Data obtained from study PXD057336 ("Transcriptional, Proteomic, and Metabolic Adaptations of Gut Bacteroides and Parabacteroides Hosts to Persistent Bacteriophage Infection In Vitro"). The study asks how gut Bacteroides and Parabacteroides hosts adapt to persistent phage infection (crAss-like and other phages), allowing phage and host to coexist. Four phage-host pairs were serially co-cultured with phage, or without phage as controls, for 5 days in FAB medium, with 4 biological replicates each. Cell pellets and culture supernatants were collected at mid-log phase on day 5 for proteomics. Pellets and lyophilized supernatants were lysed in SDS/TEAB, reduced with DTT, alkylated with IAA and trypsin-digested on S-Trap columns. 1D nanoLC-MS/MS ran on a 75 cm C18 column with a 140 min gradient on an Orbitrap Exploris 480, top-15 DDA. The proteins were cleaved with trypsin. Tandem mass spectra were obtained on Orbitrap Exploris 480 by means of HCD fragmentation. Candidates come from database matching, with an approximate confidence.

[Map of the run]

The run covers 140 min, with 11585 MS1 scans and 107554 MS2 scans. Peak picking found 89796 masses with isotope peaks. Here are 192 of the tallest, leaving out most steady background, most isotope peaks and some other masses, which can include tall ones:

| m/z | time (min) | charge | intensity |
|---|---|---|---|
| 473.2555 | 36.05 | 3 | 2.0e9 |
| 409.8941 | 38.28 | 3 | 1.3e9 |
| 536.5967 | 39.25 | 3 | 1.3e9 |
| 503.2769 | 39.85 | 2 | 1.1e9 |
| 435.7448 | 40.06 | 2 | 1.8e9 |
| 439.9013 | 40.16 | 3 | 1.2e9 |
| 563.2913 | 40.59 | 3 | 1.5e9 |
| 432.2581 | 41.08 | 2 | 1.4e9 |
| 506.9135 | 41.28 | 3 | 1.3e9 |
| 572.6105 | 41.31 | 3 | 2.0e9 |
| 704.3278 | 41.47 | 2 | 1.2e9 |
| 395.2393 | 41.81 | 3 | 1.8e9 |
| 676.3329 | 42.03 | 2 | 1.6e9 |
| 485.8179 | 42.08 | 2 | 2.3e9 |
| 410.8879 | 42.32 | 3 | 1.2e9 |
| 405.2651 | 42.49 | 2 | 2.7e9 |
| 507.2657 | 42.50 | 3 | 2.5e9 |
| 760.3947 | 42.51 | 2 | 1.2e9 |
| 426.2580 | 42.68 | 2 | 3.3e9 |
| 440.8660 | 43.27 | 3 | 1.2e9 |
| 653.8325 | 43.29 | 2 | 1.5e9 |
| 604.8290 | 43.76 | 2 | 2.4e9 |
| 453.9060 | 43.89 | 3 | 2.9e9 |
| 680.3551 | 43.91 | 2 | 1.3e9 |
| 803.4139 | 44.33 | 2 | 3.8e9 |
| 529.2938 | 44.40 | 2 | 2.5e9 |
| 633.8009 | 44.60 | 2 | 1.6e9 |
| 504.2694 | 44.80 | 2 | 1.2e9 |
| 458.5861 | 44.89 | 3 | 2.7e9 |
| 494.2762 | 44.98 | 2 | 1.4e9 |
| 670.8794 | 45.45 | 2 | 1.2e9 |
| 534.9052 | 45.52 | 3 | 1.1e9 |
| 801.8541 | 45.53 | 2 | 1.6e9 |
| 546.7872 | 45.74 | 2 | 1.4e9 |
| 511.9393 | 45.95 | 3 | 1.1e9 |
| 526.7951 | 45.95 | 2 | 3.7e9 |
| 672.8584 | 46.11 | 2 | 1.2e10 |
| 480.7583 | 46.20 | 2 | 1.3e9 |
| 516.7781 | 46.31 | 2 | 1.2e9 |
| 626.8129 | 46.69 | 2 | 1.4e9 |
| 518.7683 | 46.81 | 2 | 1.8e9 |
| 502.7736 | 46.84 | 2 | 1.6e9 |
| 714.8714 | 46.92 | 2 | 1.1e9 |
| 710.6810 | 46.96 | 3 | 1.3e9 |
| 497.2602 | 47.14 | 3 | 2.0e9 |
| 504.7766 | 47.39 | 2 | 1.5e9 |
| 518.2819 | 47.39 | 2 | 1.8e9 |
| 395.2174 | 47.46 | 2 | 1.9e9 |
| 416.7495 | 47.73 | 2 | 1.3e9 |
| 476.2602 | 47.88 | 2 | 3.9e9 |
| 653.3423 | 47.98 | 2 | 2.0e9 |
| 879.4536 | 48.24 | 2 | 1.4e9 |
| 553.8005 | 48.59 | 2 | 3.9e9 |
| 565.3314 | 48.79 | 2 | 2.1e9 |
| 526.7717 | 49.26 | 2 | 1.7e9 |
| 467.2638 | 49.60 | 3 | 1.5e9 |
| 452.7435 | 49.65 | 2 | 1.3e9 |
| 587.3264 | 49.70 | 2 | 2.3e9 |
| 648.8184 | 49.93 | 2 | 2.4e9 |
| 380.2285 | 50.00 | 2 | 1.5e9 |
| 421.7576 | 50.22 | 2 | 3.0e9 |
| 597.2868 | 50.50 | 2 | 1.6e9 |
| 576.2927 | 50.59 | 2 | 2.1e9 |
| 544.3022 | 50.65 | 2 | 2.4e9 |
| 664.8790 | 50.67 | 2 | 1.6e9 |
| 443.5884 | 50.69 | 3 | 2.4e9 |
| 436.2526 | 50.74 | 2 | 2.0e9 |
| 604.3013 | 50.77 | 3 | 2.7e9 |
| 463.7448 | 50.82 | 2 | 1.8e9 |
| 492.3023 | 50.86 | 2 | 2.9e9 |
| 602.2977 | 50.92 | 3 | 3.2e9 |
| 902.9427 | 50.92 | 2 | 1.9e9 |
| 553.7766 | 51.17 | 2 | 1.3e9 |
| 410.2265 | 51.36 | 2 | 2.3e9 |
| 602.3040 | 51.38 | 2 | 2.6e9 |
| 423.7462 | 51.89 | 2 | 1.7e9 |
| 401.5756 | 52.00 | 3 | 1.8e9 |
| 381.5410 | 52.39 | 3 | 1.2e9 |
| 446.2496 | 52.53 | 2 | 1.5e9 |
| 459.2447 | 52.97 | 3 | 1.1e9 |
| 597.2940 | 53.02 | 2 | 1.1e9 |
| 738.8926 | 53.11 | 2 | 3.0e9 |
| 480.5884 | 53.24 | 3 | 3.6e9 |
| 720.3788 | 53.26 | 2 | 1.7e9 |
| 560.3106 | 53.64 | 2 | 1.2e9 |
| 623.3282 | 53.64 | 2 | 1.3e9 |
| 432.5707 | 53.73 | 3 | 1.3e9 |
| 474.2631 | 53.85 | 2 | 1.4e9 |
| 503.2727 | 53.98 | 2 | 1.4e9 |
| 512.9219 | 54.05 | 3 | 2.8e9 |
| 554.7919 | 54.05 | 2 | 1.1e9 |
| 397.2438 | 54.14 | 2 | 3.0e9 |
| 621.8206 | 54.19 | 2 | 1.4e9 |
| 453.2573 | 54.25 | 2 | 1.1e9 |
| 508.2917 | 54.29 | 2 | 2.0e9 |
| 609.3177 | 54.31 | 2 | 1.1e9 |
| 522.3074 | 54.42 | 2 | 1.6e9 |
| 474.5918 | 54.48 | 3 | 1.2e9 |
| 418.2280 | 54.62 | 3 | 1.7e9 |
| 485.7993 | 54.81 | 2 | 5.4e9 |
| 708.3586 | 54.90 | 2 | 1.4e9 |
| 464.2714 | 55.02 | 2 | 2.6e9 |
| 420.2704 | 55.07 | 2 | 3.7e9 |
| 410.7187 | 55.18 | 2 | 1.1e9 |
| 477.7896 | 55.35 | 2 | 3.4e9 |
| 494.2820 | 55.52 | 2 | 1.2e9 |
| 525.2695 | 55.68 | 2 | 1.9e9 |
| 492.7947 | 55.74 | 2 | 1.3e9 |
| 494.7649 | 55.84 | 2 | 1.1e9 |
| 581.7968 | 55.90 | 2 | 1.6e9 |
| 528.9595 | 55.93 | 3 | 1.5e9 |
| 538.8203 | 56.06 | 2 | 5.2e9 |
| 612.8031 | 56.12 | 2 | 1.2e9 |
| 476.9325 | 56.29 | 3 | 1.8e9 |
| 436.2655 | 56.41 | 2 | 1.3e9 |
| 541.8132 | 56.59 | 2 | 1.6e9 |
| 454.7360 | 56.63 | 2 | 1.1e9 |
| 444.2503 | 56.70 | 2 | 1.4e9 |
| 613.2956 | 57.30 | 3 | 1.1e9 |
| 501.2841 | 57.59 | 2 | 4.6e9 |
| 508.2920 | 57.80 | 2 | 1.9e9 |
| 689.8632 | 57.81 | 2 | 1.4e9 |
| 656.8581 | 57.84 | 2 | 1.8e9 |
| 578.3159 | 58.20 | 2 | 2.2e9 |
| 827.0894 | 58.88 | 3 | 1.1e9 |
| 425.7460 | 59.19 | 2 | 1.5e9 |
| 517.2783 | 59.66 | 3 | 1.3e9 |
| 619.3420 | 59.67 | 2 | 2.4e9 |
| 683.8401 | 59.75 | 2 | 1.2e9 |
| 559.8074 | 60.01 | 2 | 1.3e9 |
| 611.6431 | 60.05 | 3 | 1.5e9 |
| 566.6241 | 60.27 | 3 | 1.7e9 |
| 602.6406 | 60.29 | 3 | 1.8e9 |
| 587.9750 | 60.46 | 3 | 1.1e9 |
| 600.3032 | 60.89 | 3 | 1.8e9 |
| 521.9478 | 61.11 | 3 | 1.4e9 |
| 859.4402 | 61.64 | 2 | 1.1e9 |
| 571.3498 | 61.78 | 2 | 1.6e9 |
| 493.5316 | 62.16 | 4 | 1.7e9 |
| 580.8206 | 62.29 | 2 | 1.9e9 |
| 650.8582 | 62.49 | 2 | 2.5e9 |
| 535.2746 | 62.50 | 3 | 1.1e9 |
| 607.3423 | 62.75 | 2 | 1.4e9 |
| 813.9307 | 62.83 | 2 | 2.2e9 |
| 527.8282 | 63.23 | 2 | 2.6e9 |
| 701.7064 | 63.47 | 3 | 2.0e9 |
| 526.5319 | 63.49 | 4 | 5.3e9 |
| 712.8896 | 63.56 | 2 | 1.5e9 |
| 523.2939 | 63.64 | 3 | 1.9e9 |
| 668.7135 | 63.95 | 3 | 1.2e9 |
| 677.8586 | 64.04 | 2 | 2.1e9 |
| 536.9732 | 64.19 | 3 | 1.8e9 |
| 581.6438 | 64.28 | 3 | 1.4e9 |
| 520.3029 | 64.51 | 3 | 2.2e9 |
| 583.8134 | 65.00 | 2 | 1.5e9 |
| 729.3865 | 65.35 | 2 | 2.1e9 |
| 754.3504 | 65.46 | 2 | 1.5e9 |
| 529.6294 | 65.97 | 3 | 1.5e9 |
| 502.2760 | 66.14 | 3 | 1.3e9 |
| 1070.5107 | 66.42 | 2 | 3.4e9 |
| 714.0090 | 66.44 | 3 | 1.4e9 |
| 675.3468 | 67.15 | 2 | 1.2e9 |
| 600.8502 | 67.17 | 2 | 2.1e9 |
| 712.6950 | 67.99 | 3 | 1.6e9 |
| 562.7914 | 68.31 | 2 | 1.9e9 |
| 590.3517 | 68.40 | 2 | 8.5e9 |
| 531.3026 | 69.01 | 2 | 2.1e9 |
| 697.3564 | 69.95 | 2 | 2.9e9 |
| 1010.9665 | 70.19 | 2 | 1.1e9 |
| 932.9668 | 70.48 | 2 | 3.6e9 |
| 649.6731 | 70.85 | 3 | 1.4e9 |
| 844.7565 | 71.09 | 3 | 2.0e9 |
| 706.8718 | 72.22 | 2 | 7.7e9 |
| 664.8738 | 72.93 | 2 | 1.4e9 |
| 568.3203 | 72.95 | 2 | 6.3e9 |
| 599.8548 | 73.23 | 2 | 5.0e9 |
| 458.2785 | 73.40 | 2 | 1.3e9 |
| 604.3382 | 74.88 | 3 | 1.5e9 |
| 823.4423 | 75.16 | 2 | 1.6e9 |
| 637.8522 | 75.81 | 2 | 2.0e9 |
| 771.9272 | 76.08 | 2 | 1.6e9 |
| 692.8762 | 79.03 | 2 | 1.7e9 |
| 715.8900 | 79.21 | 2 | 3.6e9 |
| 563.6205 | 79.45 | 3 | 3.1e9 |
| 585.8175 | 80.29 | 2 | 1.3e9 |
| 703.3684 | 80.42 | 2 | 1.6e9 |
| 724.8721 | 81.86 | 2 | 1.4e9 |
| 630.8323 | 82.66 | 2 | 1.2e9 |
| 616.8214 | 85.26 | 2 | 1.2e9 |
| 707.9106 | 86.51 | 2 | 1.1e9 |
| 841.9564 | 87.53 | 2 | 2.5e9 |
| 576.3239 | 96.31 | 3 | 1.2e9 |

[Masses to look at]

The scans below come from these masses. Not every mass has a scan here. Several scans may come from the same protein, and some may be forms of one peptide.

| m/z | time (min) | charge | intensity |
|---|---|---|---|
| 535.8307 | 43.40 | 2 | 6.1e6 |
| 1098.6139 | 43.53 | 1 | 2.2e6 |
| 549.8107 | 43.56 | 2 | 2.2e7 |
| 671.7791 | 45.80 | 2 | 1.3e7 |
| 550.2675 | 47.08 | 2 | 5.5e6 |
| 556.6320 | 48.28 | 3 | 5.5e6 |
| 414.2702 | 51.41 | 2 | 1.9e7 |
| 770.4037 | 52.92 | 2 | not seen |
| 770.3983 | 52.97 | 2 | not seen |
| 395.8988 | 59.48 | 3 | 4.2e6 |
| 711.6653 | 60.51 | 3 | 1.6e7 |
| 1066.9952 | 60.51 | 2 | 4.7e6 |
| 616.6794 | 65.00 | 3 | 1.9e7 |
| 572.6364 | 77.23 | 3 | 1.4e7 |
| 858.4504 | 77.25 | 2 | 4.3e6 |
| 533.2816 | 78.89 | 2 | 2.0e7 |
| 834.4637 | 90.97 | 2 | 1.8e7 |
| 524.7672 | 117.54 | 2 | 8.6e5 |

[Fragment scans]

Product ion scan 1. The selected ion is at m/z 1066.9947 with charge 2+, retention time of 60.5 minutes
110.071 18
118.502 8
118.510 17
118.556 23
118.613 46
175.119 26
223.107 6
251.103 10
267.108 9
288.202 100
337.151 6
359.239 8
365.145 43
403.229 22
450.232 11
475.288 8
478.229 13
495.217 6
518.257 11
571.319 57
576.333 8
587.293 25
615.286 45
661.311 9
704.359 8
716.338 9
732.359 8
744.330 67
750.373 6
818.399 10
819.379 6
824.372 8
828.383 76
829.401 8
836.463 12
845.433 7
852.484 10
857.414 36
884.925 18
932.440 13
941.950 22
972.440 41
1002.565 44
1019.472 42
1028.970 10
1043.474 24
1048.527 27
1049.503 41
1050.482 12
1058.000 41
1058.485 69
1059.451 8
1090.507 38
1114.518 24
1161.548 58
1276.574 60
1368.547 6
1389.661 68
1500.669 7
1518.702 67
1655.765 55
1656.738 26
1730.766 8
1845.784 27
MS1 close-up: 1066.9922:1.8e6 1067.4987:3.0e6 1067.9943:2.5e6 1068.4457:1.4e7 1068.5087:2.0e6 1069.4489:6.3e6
Suggested sequence: SYNIHELDAASNNSVDDIR
Est. probability: 99%
Interpreted peaks: imm. H 110.071, y1 175.119, a2 223.107, b2 251.103, internal-HE 267.108, y2 288.202, a3 337.151, b3 365.145, y3 403.229, a4 450.232, b4 478.229, internal-HELD 495.217, y4 518.257, a5 587.293, b5 615.286, y6 704.359, a6 716.338, b6 744.330, y7 818.399, y15-H2O++ 819.379, y15++ 828.383, b7 857.414, y16++ 884.925, y8 932.440, y17++ 941.950, b8 972.440, y9 1019.472, b9 1043.474, parent-NH3++ 1058.485, y10 1090.507, b10 1114.518, y11 1161.548, y12 1276.574, y13 1389.661, y14 1518.702, y15 1655.765, b16 1730.766, b17 1845.784

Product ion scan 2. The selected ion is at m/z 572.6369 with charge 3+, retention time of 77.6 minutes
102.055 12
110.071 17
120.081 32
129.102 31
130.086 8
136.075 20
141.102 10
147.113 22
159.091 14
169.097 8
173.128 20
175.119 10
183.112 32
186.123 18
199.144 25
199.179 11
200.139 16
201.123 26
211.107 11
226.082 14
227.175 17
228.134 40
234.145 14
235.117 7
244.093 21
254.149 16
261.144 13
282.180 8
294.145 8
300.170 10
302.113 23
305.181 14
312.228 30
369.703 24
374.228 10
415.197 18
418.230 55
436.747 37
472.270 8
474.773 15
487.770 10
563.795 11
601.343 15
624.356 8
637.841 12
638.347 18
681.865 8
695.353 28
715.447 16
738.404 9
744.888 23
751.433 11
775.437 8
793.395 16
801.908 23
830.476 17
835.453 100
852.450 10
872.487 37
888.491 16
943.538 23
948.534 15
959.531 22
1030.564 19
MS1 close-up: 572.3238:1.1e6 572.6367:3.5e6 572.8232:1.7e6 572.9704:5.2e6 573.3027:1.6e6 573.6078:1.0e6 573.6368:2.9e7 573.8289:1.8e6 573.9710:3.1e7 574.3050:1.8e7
Suggested sequence: INVDDTVAHLAYVASK
Est. probability: 99%
Interpreted peaks: imm. H 110.071, y1-H2O 129.102, y1-NH3 130.086, imm. Y 136.075, y1 147.113, a2 200.139, b2-NH3 211.107, b2 228.134, y2 234.145, y3 305.181, y12++ 637.841, y6 638.347, y13++ 695.353, y14++ 744.888, y7 751.433, y15-NH3++ 793.395, y15++ 801.908, y8 888.491, y9 959.531

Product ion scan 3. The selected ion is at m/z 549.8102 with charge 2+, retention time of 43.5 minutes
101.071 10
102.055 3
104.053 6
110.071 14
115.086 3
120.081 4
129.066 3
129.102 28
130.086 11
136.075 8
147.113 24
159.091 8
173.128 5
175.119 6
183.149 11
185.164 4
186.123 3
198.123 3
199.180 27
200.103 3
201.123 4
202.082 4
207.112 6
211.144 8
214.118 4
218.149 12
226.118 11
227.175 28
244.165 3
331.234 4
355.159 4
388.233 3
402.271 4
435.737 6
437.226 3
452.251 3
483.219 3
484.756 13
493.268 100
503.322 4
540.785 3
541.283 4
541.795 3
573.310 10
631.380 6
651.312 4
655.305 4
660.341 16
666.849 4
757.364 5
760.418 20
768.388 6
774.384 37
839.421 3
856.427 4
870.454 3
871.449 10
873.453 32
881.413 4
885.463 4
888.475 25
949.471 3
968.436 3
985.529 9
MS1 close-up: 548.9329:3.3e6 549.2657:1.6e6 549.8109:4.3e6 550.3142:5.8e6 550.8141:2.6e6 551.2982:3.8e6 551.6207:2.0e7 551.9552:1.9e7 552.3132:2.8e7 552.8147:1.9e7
Suggested sequence: LPQEQTALAK
Est. probability: 99%
Interpreted peaks: imm. Q 101.071, imm. E 102.055, y1-H2O 129.102, y1-NH3 130.086, y1 147.113, a2 183.149, internal-PQ-CO 198.123, y2-NH3 201.123, b2 211.144, y2 218.149, internal-PQ 226.118, y3 331.234, internal-PQE 355.159, y4 402.271, y8-H2O++ 435.737, internal-PQEQ 483.219, y9-NH3++ 484.756, y9++ 493.268, y5 503.322, y6 631.380, internal-PQEQTA 655.305, y7 760.418, b7 768.388, y8-NH3 871.449, y8 888.475, y9 985.529

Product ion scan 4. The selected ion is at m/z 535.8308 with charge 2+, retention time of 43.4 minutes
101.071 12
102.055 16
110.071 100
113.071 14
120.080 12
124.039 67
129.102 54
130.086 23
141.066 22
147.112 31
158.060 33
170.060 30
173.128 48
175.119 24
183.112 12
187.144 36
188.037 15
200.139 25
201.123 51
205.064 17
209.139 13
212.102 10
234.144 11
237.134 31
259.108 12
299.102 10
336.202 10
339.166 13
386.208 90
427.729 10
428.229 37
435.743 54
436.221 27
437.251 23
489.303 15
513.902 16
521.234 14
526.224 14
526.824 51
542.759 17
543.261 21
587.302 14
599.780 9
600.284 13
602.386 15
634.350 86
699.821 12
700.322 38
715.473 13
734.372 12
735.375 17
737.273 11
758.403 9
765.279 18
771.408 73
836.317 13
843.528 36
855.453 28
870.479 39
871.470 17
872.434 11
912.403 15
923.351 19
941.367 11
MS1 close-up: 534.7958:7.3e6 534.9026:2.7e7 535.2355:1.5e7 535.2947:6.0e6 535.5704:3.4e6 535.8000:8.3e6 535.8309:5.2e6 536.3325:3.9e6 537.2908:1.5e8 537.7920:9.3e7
Suggested sequence: QVGALIVKDK
Est. probability: 65%
Other possibilities: QVGALLVKDK (confidence 20%)
Interpreted peaks (best match): a1 101.071, y1-H2O 129.102, y1-NH3 130.086, y1 147.112, a2 200.139, b4-NH3 339.166, y4 489.303, parent-H2O++ 526.824, y5 602.386, y6 715.473, y8 843.528

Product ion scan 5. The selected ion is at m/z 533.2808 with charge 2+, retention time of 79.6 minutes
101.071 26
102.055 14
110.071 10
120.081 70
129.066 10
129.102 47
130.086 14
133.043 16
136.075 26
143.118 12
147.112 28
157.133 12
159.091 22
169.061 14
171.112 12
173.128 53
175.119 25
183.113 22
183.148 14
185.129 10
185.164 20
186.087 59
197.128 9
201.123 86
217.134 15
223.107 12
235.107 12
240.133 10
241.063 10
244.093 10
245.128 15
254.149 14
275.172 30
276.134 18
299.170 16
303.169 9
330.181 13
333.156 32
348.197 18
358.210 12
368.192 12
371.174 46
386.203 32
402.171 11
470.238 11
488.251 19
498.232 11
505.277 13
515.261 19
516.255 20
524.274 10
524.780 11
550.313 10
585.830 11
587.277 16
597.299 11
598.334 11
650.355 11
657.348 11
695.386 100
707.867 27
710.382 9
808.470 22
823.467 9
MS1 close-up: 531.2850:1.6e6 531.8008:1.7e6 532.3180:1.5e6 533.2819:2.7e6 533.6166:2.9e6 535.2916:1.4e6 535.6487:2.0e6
Suggested sequence: C[Carbamidomethyl]PLPFLYR
Est. probability: 99%
Interpreted peaks: imm. F 120.081, a1 133.043, imm. Y 136.075, y1 175.119, y5++ 348.197, internal-LPF 358.210, b3 371.174, parent-H2O++ 524.274, parent-H2O++ isotope 524.780, y4 598.334, y5 695.386, y6 808.470

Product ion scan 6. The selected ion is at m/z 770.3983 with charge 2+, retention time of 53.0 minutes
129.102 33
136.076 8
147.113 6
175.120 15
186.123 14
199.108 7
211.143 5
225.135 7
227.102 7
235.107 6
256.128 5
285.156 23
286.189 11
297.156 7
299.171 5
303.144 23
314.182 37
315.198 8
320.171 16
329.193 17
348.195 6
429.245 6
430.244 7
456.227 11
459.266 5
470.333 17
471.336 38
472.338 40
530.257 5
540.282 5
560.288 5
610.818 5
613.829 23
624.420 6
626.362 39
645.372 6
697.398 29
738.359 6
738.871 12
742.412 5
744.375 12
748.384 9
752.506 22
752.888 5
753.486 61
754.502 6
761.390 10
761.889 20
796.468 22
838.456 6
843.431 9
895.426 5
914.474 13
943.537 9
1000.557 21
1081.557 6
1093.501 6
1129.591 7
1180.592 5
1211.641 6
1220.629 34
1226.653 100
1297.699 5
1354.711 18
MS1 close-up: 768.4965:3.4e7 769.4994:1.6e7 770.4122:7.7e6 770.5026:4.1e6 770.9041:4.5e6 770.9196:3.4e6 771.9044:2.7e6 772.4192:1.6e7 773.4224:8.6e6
Suggested sequence: YRPTTFESVVGQR
Est. probability: 90%
Interpreted peaks: imm. Y 136.076, y1 175.120, internal-VGQ 285.156, b2-NH3 303.144, y6-H2O++ 314.182, b2 320.171, y4 459.266, y11++ 610.818, y6 645.372, b6-H2O 748.384, parent-H2O++ 761.390, parent-NH3++ 761.889, b7 895.426, b10 1180.592, y11 1220.629
Further peaks fit a co-eluting peptide: GKGAPEGFVAPVTPGR (2+), giving b2 186.123, y3 329.193, y4 430.244, y6 626.362, y7 697.398, y8 796.468, b9 843.431, b10 914.474, y9 943.537, y10 1000.557, b13 1211.641, y12 1226.653, y14 1354.711

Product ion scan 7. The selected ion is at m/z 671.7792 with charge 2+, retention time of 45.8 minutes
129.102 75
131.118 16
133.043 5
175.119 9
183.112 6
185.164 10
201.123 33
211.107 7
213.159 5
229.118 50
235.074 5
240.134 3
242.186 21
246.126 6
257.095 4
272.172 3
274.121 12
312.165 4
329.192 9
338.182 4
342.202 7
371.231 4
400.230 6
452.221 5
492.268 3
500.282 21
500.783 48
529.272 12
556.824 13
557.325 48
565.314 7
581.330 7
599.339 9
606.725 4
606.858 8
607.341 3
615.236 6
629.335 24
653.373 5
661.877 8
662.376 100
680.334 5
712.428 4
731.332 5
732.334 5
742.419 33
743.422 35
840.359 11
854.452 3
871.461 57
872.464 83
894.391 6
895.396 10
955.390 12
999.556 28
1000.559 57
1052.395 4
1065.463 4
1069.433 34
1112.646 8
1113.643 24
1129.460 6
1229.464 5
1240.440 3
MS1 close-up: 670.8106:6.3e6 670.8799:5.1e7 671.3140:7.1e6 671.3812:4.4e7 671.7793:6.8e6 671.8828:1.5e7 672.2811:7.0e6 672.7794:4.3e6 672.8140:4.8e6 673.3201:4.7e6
Suggested sequence: LC[Carbamidomethyl]NDC[Carbamidomethyl]DLNYR
Est. probability: 90%
Interpreted peaks: imm. C(cam) 133.043, y1 175.119, a2 246.126, b2 274.121, y2 338.182, y3 452.221, y4 565.314, y9-NH3++ 606.725, y9++ 615.236, y5 680.334, y6 840.359, y7 955.390, y8 1069.433, y9 1229.464
Further peaks fit a co-eluting peptide: EVIKEIQTAGPR (2+), giving b2 229.118, y2 272.172, y3 329.192, b3 342.202, y4 400.230, b5 599.339, y6 629.335, y7 742.419, y8 871.461, y9 999.556, y10 1112.646

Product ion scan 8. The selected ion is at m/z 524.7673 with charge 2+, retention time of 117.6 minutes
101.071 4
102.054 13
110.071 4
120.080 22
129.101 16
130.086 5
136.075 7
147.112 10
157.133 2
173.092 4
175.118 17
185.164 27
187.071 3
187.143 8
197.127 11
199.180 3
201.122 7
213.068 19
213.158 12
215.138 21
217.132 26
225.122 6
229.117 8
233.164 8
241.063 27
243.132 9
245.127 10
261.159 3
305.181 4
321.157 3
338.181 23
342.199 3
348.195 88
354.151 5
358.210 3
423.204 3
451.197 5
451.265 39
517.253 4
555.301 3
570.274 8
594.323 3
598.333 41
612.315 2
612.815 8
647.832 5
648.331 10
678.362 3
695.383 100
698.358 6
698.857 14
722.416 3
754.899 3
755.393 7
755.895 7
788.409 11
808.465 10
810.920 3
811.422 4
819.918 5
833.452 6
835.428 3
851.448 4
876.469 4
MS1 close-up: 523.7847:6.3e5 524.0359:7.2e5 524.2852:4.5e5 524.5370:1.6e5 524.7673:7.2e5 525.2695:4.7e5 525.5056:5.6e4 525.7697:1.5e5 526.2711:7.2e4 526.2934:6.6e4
Relative to scan 5, this peptide measures about 17.03 Da lighter. Shared peaks include that scan's y1, y4, y5, y5++ and y6. Moved by the same mass: that scan's b3 to 354.151.
Suggested sequence: C[Pyro-carbamidomethyl]PLPFLYR
Est. probability: 75%
Other possibilities: something unlisted (confidence 25%)
Interpreted peaks: imm. F 120.080, imm. Y 136.075, y1 175.118, a2 213.068, internal-PF-CO 217.132, internal-FL-CO 233.164, b2 241.063, internal-PF 245.127, internal-FL 261.159, y2-NH3 321.157, y2 338.181, y5++ 348.195, b3 354.151, internal-LPF 358.210, a4 423.204, b4 451.197, y3 451.265, y4 598.333, y5-NH3 678.362, y5 695.383, y6 808.465

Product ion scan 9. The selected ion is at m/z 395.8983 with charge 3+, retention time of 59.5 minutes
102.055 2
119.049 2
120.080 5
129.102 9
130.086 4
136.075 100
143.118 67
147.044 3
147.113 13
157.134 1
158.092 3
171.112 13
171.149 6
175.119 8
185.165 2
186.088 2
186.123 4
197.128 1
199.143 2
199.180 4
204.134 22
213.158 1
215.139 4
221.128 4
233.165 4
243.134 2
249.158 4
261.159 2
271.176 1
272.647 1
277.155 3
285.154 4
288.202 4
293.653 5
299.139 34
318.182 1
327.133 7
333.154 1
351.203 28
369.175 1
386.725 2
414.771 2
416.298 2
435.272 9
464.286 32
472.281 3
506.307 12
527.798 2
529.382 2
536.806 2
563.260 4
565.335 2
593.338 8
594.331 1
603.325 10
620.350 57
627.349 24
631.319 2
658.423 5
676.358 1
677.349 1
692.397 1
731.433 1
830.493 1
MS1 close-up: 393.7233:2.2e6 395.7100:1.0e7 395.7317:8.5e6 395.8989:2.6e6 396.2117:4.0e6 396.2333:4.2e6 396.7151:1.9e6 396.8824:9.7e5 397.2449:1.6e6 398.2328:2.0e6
Suggested sequence: LEDGIELLKR
Est. probability: 85%
Other possibilities: LEDGIELKLR (confidence 5%)
Interpreted peaks (best match): imm. E 102.055, y1-NH3 158.092, y1 175.119, a2 215.139, b2 243.134, y7++ 414.771, y3 416.298, y8++ 472.281, y9-H2O++ 527.798, y4 529.382, y9++ 536.806, y5 658.423

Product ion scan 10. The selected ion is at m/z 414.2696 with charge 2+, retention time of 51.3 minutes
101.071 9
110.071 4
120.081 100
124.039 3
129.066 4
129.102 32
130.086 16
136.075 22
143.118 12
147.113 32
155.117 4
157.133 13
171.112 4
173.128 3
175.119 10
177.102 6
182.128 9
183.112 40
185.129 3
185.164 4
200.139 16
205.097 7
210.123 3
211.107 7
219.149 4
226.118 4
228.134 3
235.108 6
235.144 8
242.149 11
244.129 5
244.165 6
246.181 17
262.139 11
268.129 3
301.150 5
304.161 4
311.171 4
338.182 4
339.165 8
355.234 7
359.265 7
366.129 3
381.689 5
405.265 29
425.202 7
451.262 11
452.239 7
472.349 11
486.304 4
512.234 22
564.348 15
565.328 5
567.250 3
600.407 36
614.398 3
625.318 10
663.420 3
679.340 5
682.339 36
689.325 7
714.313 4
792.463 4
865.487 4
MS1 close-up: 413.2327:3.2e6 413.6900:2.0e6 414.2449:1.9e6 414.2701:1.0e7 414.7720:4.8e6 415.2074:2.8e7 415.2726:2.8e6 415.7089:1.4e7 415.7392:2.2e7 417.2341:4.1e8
Suggested sequence: QVGALIVK
Est. probability: 75%
Other possibilities: QVGALLVK (confidence 25%)
Interpreted peaks (best match): a1 101.071, y1-H2O 129.102, y1-NH3 130.086, y1 147.113, a2 200.139, b2-H2O 210.123, b2-NH3 211.107, b2 228.134, internal-GAL 242.149, y2 246.181, b3-NH3 268.129, b4-H2O 338.182, b4-NH3 339.165, internal-GALI 355.234, y3 359.265, parent-H2O++ 405.265, b5-H2O 451.262, y4 472.349, b6-H2O 564.348, b6-NH3 565.328, y6 600.407, b7-H2O 663.420

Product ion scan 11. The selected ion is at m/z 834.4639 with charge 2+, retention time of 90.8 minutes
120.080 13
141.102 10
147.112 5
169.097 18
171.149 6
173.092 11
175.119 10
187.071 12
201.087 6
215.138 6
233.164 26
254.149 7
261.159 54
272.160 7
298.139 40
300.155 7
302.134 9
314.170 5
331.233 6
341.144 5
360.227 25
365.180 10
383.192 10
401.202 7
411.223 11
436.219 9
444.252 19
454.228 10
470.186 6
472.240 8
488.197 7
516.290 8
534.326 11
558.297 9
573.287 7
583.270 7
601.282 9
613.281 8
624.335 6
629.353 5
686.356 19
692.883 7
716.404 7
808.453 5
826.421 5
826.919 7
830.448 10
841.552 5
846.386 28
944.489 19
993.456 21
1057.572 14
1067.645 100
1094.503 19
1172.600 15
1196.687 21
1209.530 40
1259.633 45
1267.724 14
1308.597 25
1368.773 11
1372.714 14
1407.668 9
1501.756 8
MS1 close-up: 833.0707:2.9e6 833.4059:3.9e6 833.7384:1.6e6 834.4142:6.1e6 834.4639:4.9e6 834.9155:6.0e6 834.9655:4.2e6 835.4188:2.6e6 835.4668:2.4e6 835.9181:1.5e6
Suggested sequence: EGITAEPEALNVIALK
Est. probability: 99%
Interpreted peaks: y1 147.112, b2 187.071, a3 272.160, internal-AEP 298.139, b3 300.155, internal-TAE 302.134, internal-EAL 314.170, y3 331.233, b4-H2O 383.192, b4 401.202, internal-PEAL 411.223, b5-H2O 454.228, b5 472.240, y10++ 534.326, a6 573.287, b6-H2O 583.270, b6 601.282, internal-PEALNV 624.335, y8 841.552, y10 1067.645, y11 1196.687, y12 1267.724, y13 1368.773
Further peaks fit a co-eluting peptide: LFVVDTFC[Carbamidomethyl]GANPATR (2+), giving y1 175.119, b2 261.159, b3 360.227, y4 444.252, y5 558.297, y7 686.356, y8 846.386, y9 993.456, y10 1094.503, y11 1209.530, y12 1308.597, y13 1407.668

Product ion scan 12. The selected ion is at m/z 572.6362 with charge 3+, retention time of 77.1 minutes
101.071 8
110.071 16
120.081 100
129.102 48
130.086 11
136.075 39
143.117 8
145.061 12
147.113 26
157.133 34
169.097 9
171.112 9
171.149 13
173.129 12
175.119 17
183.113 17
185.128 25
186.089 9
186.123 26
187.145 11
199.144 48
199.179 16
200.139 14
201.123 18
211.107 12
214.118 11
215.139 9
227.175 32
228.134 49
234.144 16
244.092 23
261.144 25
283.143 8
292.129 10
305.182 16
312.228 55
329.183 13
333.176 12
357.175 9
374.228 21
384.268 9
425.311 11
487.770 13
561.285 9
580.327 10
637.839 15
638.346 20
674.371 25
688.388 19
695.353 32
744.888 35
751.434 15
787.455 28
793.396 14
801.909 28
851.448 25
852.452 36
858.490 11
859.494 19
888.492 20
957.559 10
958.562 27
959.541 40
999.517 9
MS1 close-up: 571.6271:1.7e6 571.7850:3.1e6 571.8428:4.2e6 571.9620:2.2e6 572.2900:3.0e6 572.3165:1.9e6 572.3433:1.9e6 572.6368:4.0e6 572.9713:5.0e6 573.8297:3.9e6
Same precursor as scan 2 and at about the same time. The peaks in common include scan 2's y3, y6, y7, y8, y12++, y13++, y14++ and y15++.
Suggested sequence: INVDDTVAHLAYVASK
Est. probability: 99%
Interpreted peaks: imm. H 110.071, y1-H2O 129.102, y1-NH3 130.086, imm. Y 136.075, y1 147.113, a2 200.139, b2-NH3 211.107, b2 228.134, y2 234.144, y3 305.182, y11++ 580.327, y12++ 637.839, y6 638.346, y13++ 695.353, y14++ 744.888, y7 751.434, y15-NH3++ 793.396, y15++ 801.909, y8 888.492
Further peaks fit a co-eluting peptide: SGFYELLGEK (2+), giving b2 145.061, b3 292.129, y3 333.176, y6 688.388, y7 851.448

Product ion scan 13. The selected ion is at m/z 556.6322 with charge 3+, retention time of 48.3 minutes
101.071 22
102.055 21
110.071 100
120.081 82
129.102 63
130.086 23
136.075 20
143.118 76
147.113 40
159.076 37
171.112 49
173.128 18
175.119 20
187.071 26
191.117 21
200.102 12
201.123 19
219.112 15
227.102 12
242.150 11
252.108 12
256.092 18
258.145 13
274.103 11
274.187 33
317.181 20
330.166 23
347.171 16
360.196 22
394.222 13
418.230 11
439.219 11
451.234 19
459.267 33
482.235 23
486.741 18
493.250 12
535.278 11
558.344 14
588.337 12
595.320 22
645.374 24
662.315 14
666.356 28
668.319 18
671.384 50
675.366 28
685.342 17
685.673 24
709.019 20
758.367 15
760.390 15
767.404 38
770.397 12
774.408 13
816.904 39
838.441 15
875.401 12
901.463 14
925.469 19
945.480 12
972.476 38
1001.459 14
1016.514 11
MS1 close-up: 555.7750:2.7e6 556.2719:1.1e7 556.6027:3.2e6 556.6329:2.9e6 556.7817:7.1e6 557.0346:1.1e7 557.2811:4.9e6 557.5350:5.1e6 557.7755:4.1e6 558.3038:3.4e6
Compared with scan 6, this peptide measures about 128.09 Da heavier. Shared peaks include scan 6's y1, y4 and y6.
Suggested sequence: KYRPTTFESVVGQR
Est. probability: 99%
Interpreted peaks: imm. Q 101.071, imm. E 102.055, imm. F 120.081, imm. Y 136.075, y1 175.119, y3 360.196, y4 459.267, y6 645.374, y13++ 770.397, y7 774.408

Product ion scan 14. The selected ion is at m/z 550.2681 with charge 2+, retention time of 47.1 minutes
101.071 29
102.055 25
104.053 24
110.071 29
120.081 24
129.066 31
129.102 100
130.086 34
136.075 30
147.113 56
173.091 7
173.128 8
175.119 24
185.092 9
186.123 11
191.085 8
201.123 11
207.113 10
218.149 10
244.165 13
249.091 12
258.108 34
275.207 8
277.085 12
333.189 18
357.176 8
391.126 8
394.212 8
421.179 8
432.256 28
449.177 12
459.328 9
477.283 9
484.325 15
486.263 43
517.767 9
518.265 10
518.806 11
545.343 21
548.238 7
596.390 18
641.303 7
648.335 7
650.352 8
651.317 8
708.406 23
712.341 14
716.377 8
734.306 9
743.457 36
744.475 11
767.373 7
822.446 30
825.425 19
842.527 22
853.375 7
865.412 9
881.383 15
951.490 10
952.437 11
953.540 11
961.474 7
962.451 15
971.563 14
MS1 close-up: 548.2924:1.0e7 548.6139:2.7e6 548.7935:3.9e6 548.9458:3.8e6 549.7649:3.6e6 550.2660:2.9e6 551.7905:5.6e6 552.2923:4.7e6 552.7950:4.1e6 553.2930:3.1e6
Suggested sequence: M[Oxidation]ENYIVSAR as its M+1 isotope
Est. probability: 99%
Interpreted peaks: imm. E 102.055, imm. M 104.053, imm. Y 136.075, y1 175.119, a2 249.091, b2 277.085, y3 333.189, b3 391.126, y4 432.256, parent-CH4SO++ 517.767, parent-CH4SO++ isotope 518.265, y5 545.343, y6 708.406, y7 822.446, b7 853.375, y8 951.490

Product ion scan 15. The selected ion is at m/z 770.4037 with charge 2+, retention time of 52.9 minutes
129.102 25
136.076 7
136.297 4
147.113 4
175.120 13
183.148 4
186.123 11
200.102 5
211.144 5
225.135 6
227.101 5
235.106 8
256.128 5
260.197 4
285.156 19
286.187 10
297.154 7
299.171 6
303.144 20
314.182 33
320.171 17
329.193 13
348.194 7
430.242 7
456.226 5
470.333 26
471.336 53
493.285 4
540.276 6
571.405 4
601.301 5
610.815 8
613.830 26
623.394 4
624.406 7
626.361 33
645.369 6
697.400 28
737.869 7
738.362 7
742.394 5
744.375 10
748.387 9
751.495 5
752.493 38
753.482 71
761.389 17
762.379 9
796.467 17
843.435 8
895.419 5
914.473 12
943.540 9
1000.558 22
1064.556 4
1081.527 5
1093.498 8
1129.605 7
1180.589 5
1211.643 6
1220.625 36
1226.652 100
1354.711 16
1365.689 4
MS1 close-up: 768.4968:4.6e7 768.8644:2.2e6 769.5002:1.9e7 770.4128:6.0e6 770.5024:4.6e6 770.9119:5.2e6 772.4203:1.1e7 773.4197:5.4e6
The same precursor as scan 6 and at about the same time. Shared peaks include that scan's b2, b7, b10, y1, y6, y11 and y11++.
Suggested sequence: YRPTTFESVVGQR
Est. probability: 90%
Interpreted peaks: imm. Y 136.076, y1 175.120, internal-VGQ 285.156, b2-NH3 303.144, y6-H2O++ 314.182, b2 320.171, b5-H2O 601.301, y11++ 610.815, y6 645.369, b6-H2O 748.387, parent-H2O++ 761.389, b7 895.419, b9 1081.527, b10 1180.589, y11 1220.625, b12 1365.689
Further peaks fit a co-eluting peptide: GKGAPEGFVAPVTPGR (2+), giving b2 186.123, y3 329.193, y4 430.242, b6 540.276, y6 626.361, y7 697.400, y8 796.467, b9 843.435, b10 914.473, y9 943.540, y10 1000.558, y11 1129.605, b13 1211.643, y12 1226.652, y14 1354.711

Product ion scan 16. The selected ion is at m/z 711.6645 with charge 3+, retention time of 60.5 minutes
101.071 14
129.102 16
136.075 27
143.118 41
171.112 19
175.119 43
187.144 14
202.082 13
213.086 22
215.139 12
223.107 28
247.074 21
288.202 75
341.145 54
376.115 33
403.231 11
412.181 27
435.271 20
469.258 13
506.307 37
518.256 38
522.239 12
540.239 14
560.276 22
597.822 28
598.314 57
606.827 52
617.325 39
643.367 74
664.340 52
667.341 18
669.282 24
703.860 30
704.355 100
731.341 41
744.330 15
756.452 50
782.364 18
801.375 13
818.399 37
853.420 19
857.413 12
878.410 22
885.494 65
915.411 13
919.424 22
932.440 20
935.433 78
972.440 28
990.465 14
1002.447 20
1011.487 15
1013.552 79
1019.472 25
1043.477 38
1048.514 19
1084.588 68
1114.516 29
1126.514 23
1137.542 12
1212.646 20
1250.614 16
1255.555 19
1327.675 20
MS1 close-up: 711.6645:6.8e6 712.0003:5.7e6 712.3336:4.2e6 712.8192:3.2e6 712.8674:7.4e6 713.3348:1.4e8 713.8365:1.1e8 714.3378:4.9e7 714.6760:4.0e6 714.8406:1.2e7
Same neutral mass as scan 1, in a different charge state and at about the same time. Shared peaks include that scan's y1, y2, y3, y4, y6, y7, y8 and y9.
Suggested sequence: SYNIHELDAASNNSVDDIR
Est. probability: 99%
Interpreted peaks: imm. Y 136.075, y1 175.119, a2 223.107, y2 288.202, y3 403.231, y4 518.256, b9++ 522.239, y5 617.325, y6 704.355, b6 744.330, y7-NH3 801.375, y7 818.399, b7 857.413, y8-NH3 915.411, y8 932.440, b8 972.440, y9-NH3 1002.447, y9 1019.472, b9 1043.477, b10 1114.516

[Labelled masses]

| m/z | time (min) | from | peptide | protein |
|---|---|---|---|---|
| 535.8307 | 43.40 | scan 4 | QVGALIVKDK (I or L uncertain) | CMP deaminase (A0A412XT47) |
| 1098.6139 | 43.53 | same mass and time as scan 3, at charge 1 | LPQEQTALAK | DNA polymerase III subunit gamma/tau (A0A6N2XAE0) |
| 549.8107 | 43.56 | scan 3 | LPQEQTALAK | DNA polymerase III subunit gamma/tau (A0A6N2XAE0) |
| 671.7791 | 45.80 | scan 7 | LC[Carbamidomethyl]NDC[Carbamidomethyl]DLNYR | DNA polymerase III subunit gamma/tau (A0A6N2XAE0) |
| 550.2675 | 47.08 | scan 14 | M[Oxidation]ENYIVSAR as its M+1 isotope | DNA polymerase III subunit gamma/tau (A0A6N2XAE0) |
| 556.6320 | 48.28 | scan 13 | KYRPTTFESVVGQR | DNA polymerase III subunit gamma/tau (A0A6N2XAE0) |
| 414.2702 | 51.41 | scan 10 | QVGALIVK (I or L uncertain) | CMP deaminase (A0A412XT47) |
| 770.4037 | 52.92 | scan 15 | YRPTTFESVVGQR | DNA polymerase III subunit gamma/tau (A0A6N2XAE0) |
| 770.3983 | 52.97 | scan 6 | YRPTTFESVVGQR | DNA polymerase III subunit gamma/tau (A0A6N2XAE0) |
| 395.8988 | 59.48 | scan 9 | LEDGIELLKR | CMP deaminase (A0A412XT47) |
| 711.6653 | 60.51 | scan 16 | SYNIHELDAASNNSVDDIR | DNA polymerase III subunit gamma/tau (A0A6N2XAE0) |
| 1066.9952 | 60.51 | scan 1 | SYNIHELDAASNNSVDDIR | DNA polymerase III subunit gamma/tau (A0A6N2XAE0) |
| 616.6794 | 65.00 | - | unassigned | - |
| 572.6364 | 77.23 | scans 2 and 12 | INVDDTVAHLAYVASK | DNA polymerase III subunit gamma/tau (A0A6N2XAE0) |
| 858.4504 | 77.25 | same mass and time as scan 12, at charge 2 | INVDDTVAHLAYVASK | DNA polymerase III subunit gamma/tau (A0A6N2XAE0) |
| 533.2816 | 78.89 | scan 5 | C[Carbamidomethyl]PLPFLYR | DNA polymerase III subunit gamma/tau (A0A6N2XAE0) |
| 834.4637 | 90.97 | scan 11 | EGITAEPEALNVIALK | DNA polymerase III subunit gamma/tau (A0A6N2XAE0) |
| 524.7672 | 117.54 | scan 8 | C[Pyro-carbamidomethyl]PLPFLYR (uncertain) | DNA polymerase III subunit gamma/tau (A0A6N2XAE0), if the peptide is right |

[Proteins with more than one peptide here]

- Scans 1, 2, 3, 5, 6, 7, 11, 12, 13, 14, 15 and 16: 9 peptides of DNA polymerase III subunit gamma/tau (dnaX_2, A0A6N2XAE0, Bacteroides intestinalis). These scans cover residues 1-23, 89-107, 180-211, 323-330, 334-343 and 516-525 of its 617 residues. Scan 8 may belong here too.
- Scans 4, 9 and 10: 3 peptides of CMP deaminase (DWW10_22620, A0A412XT47, Bacteroides intestinalis). These scans cover residues 33-42 and 124-133 of its 156 residues.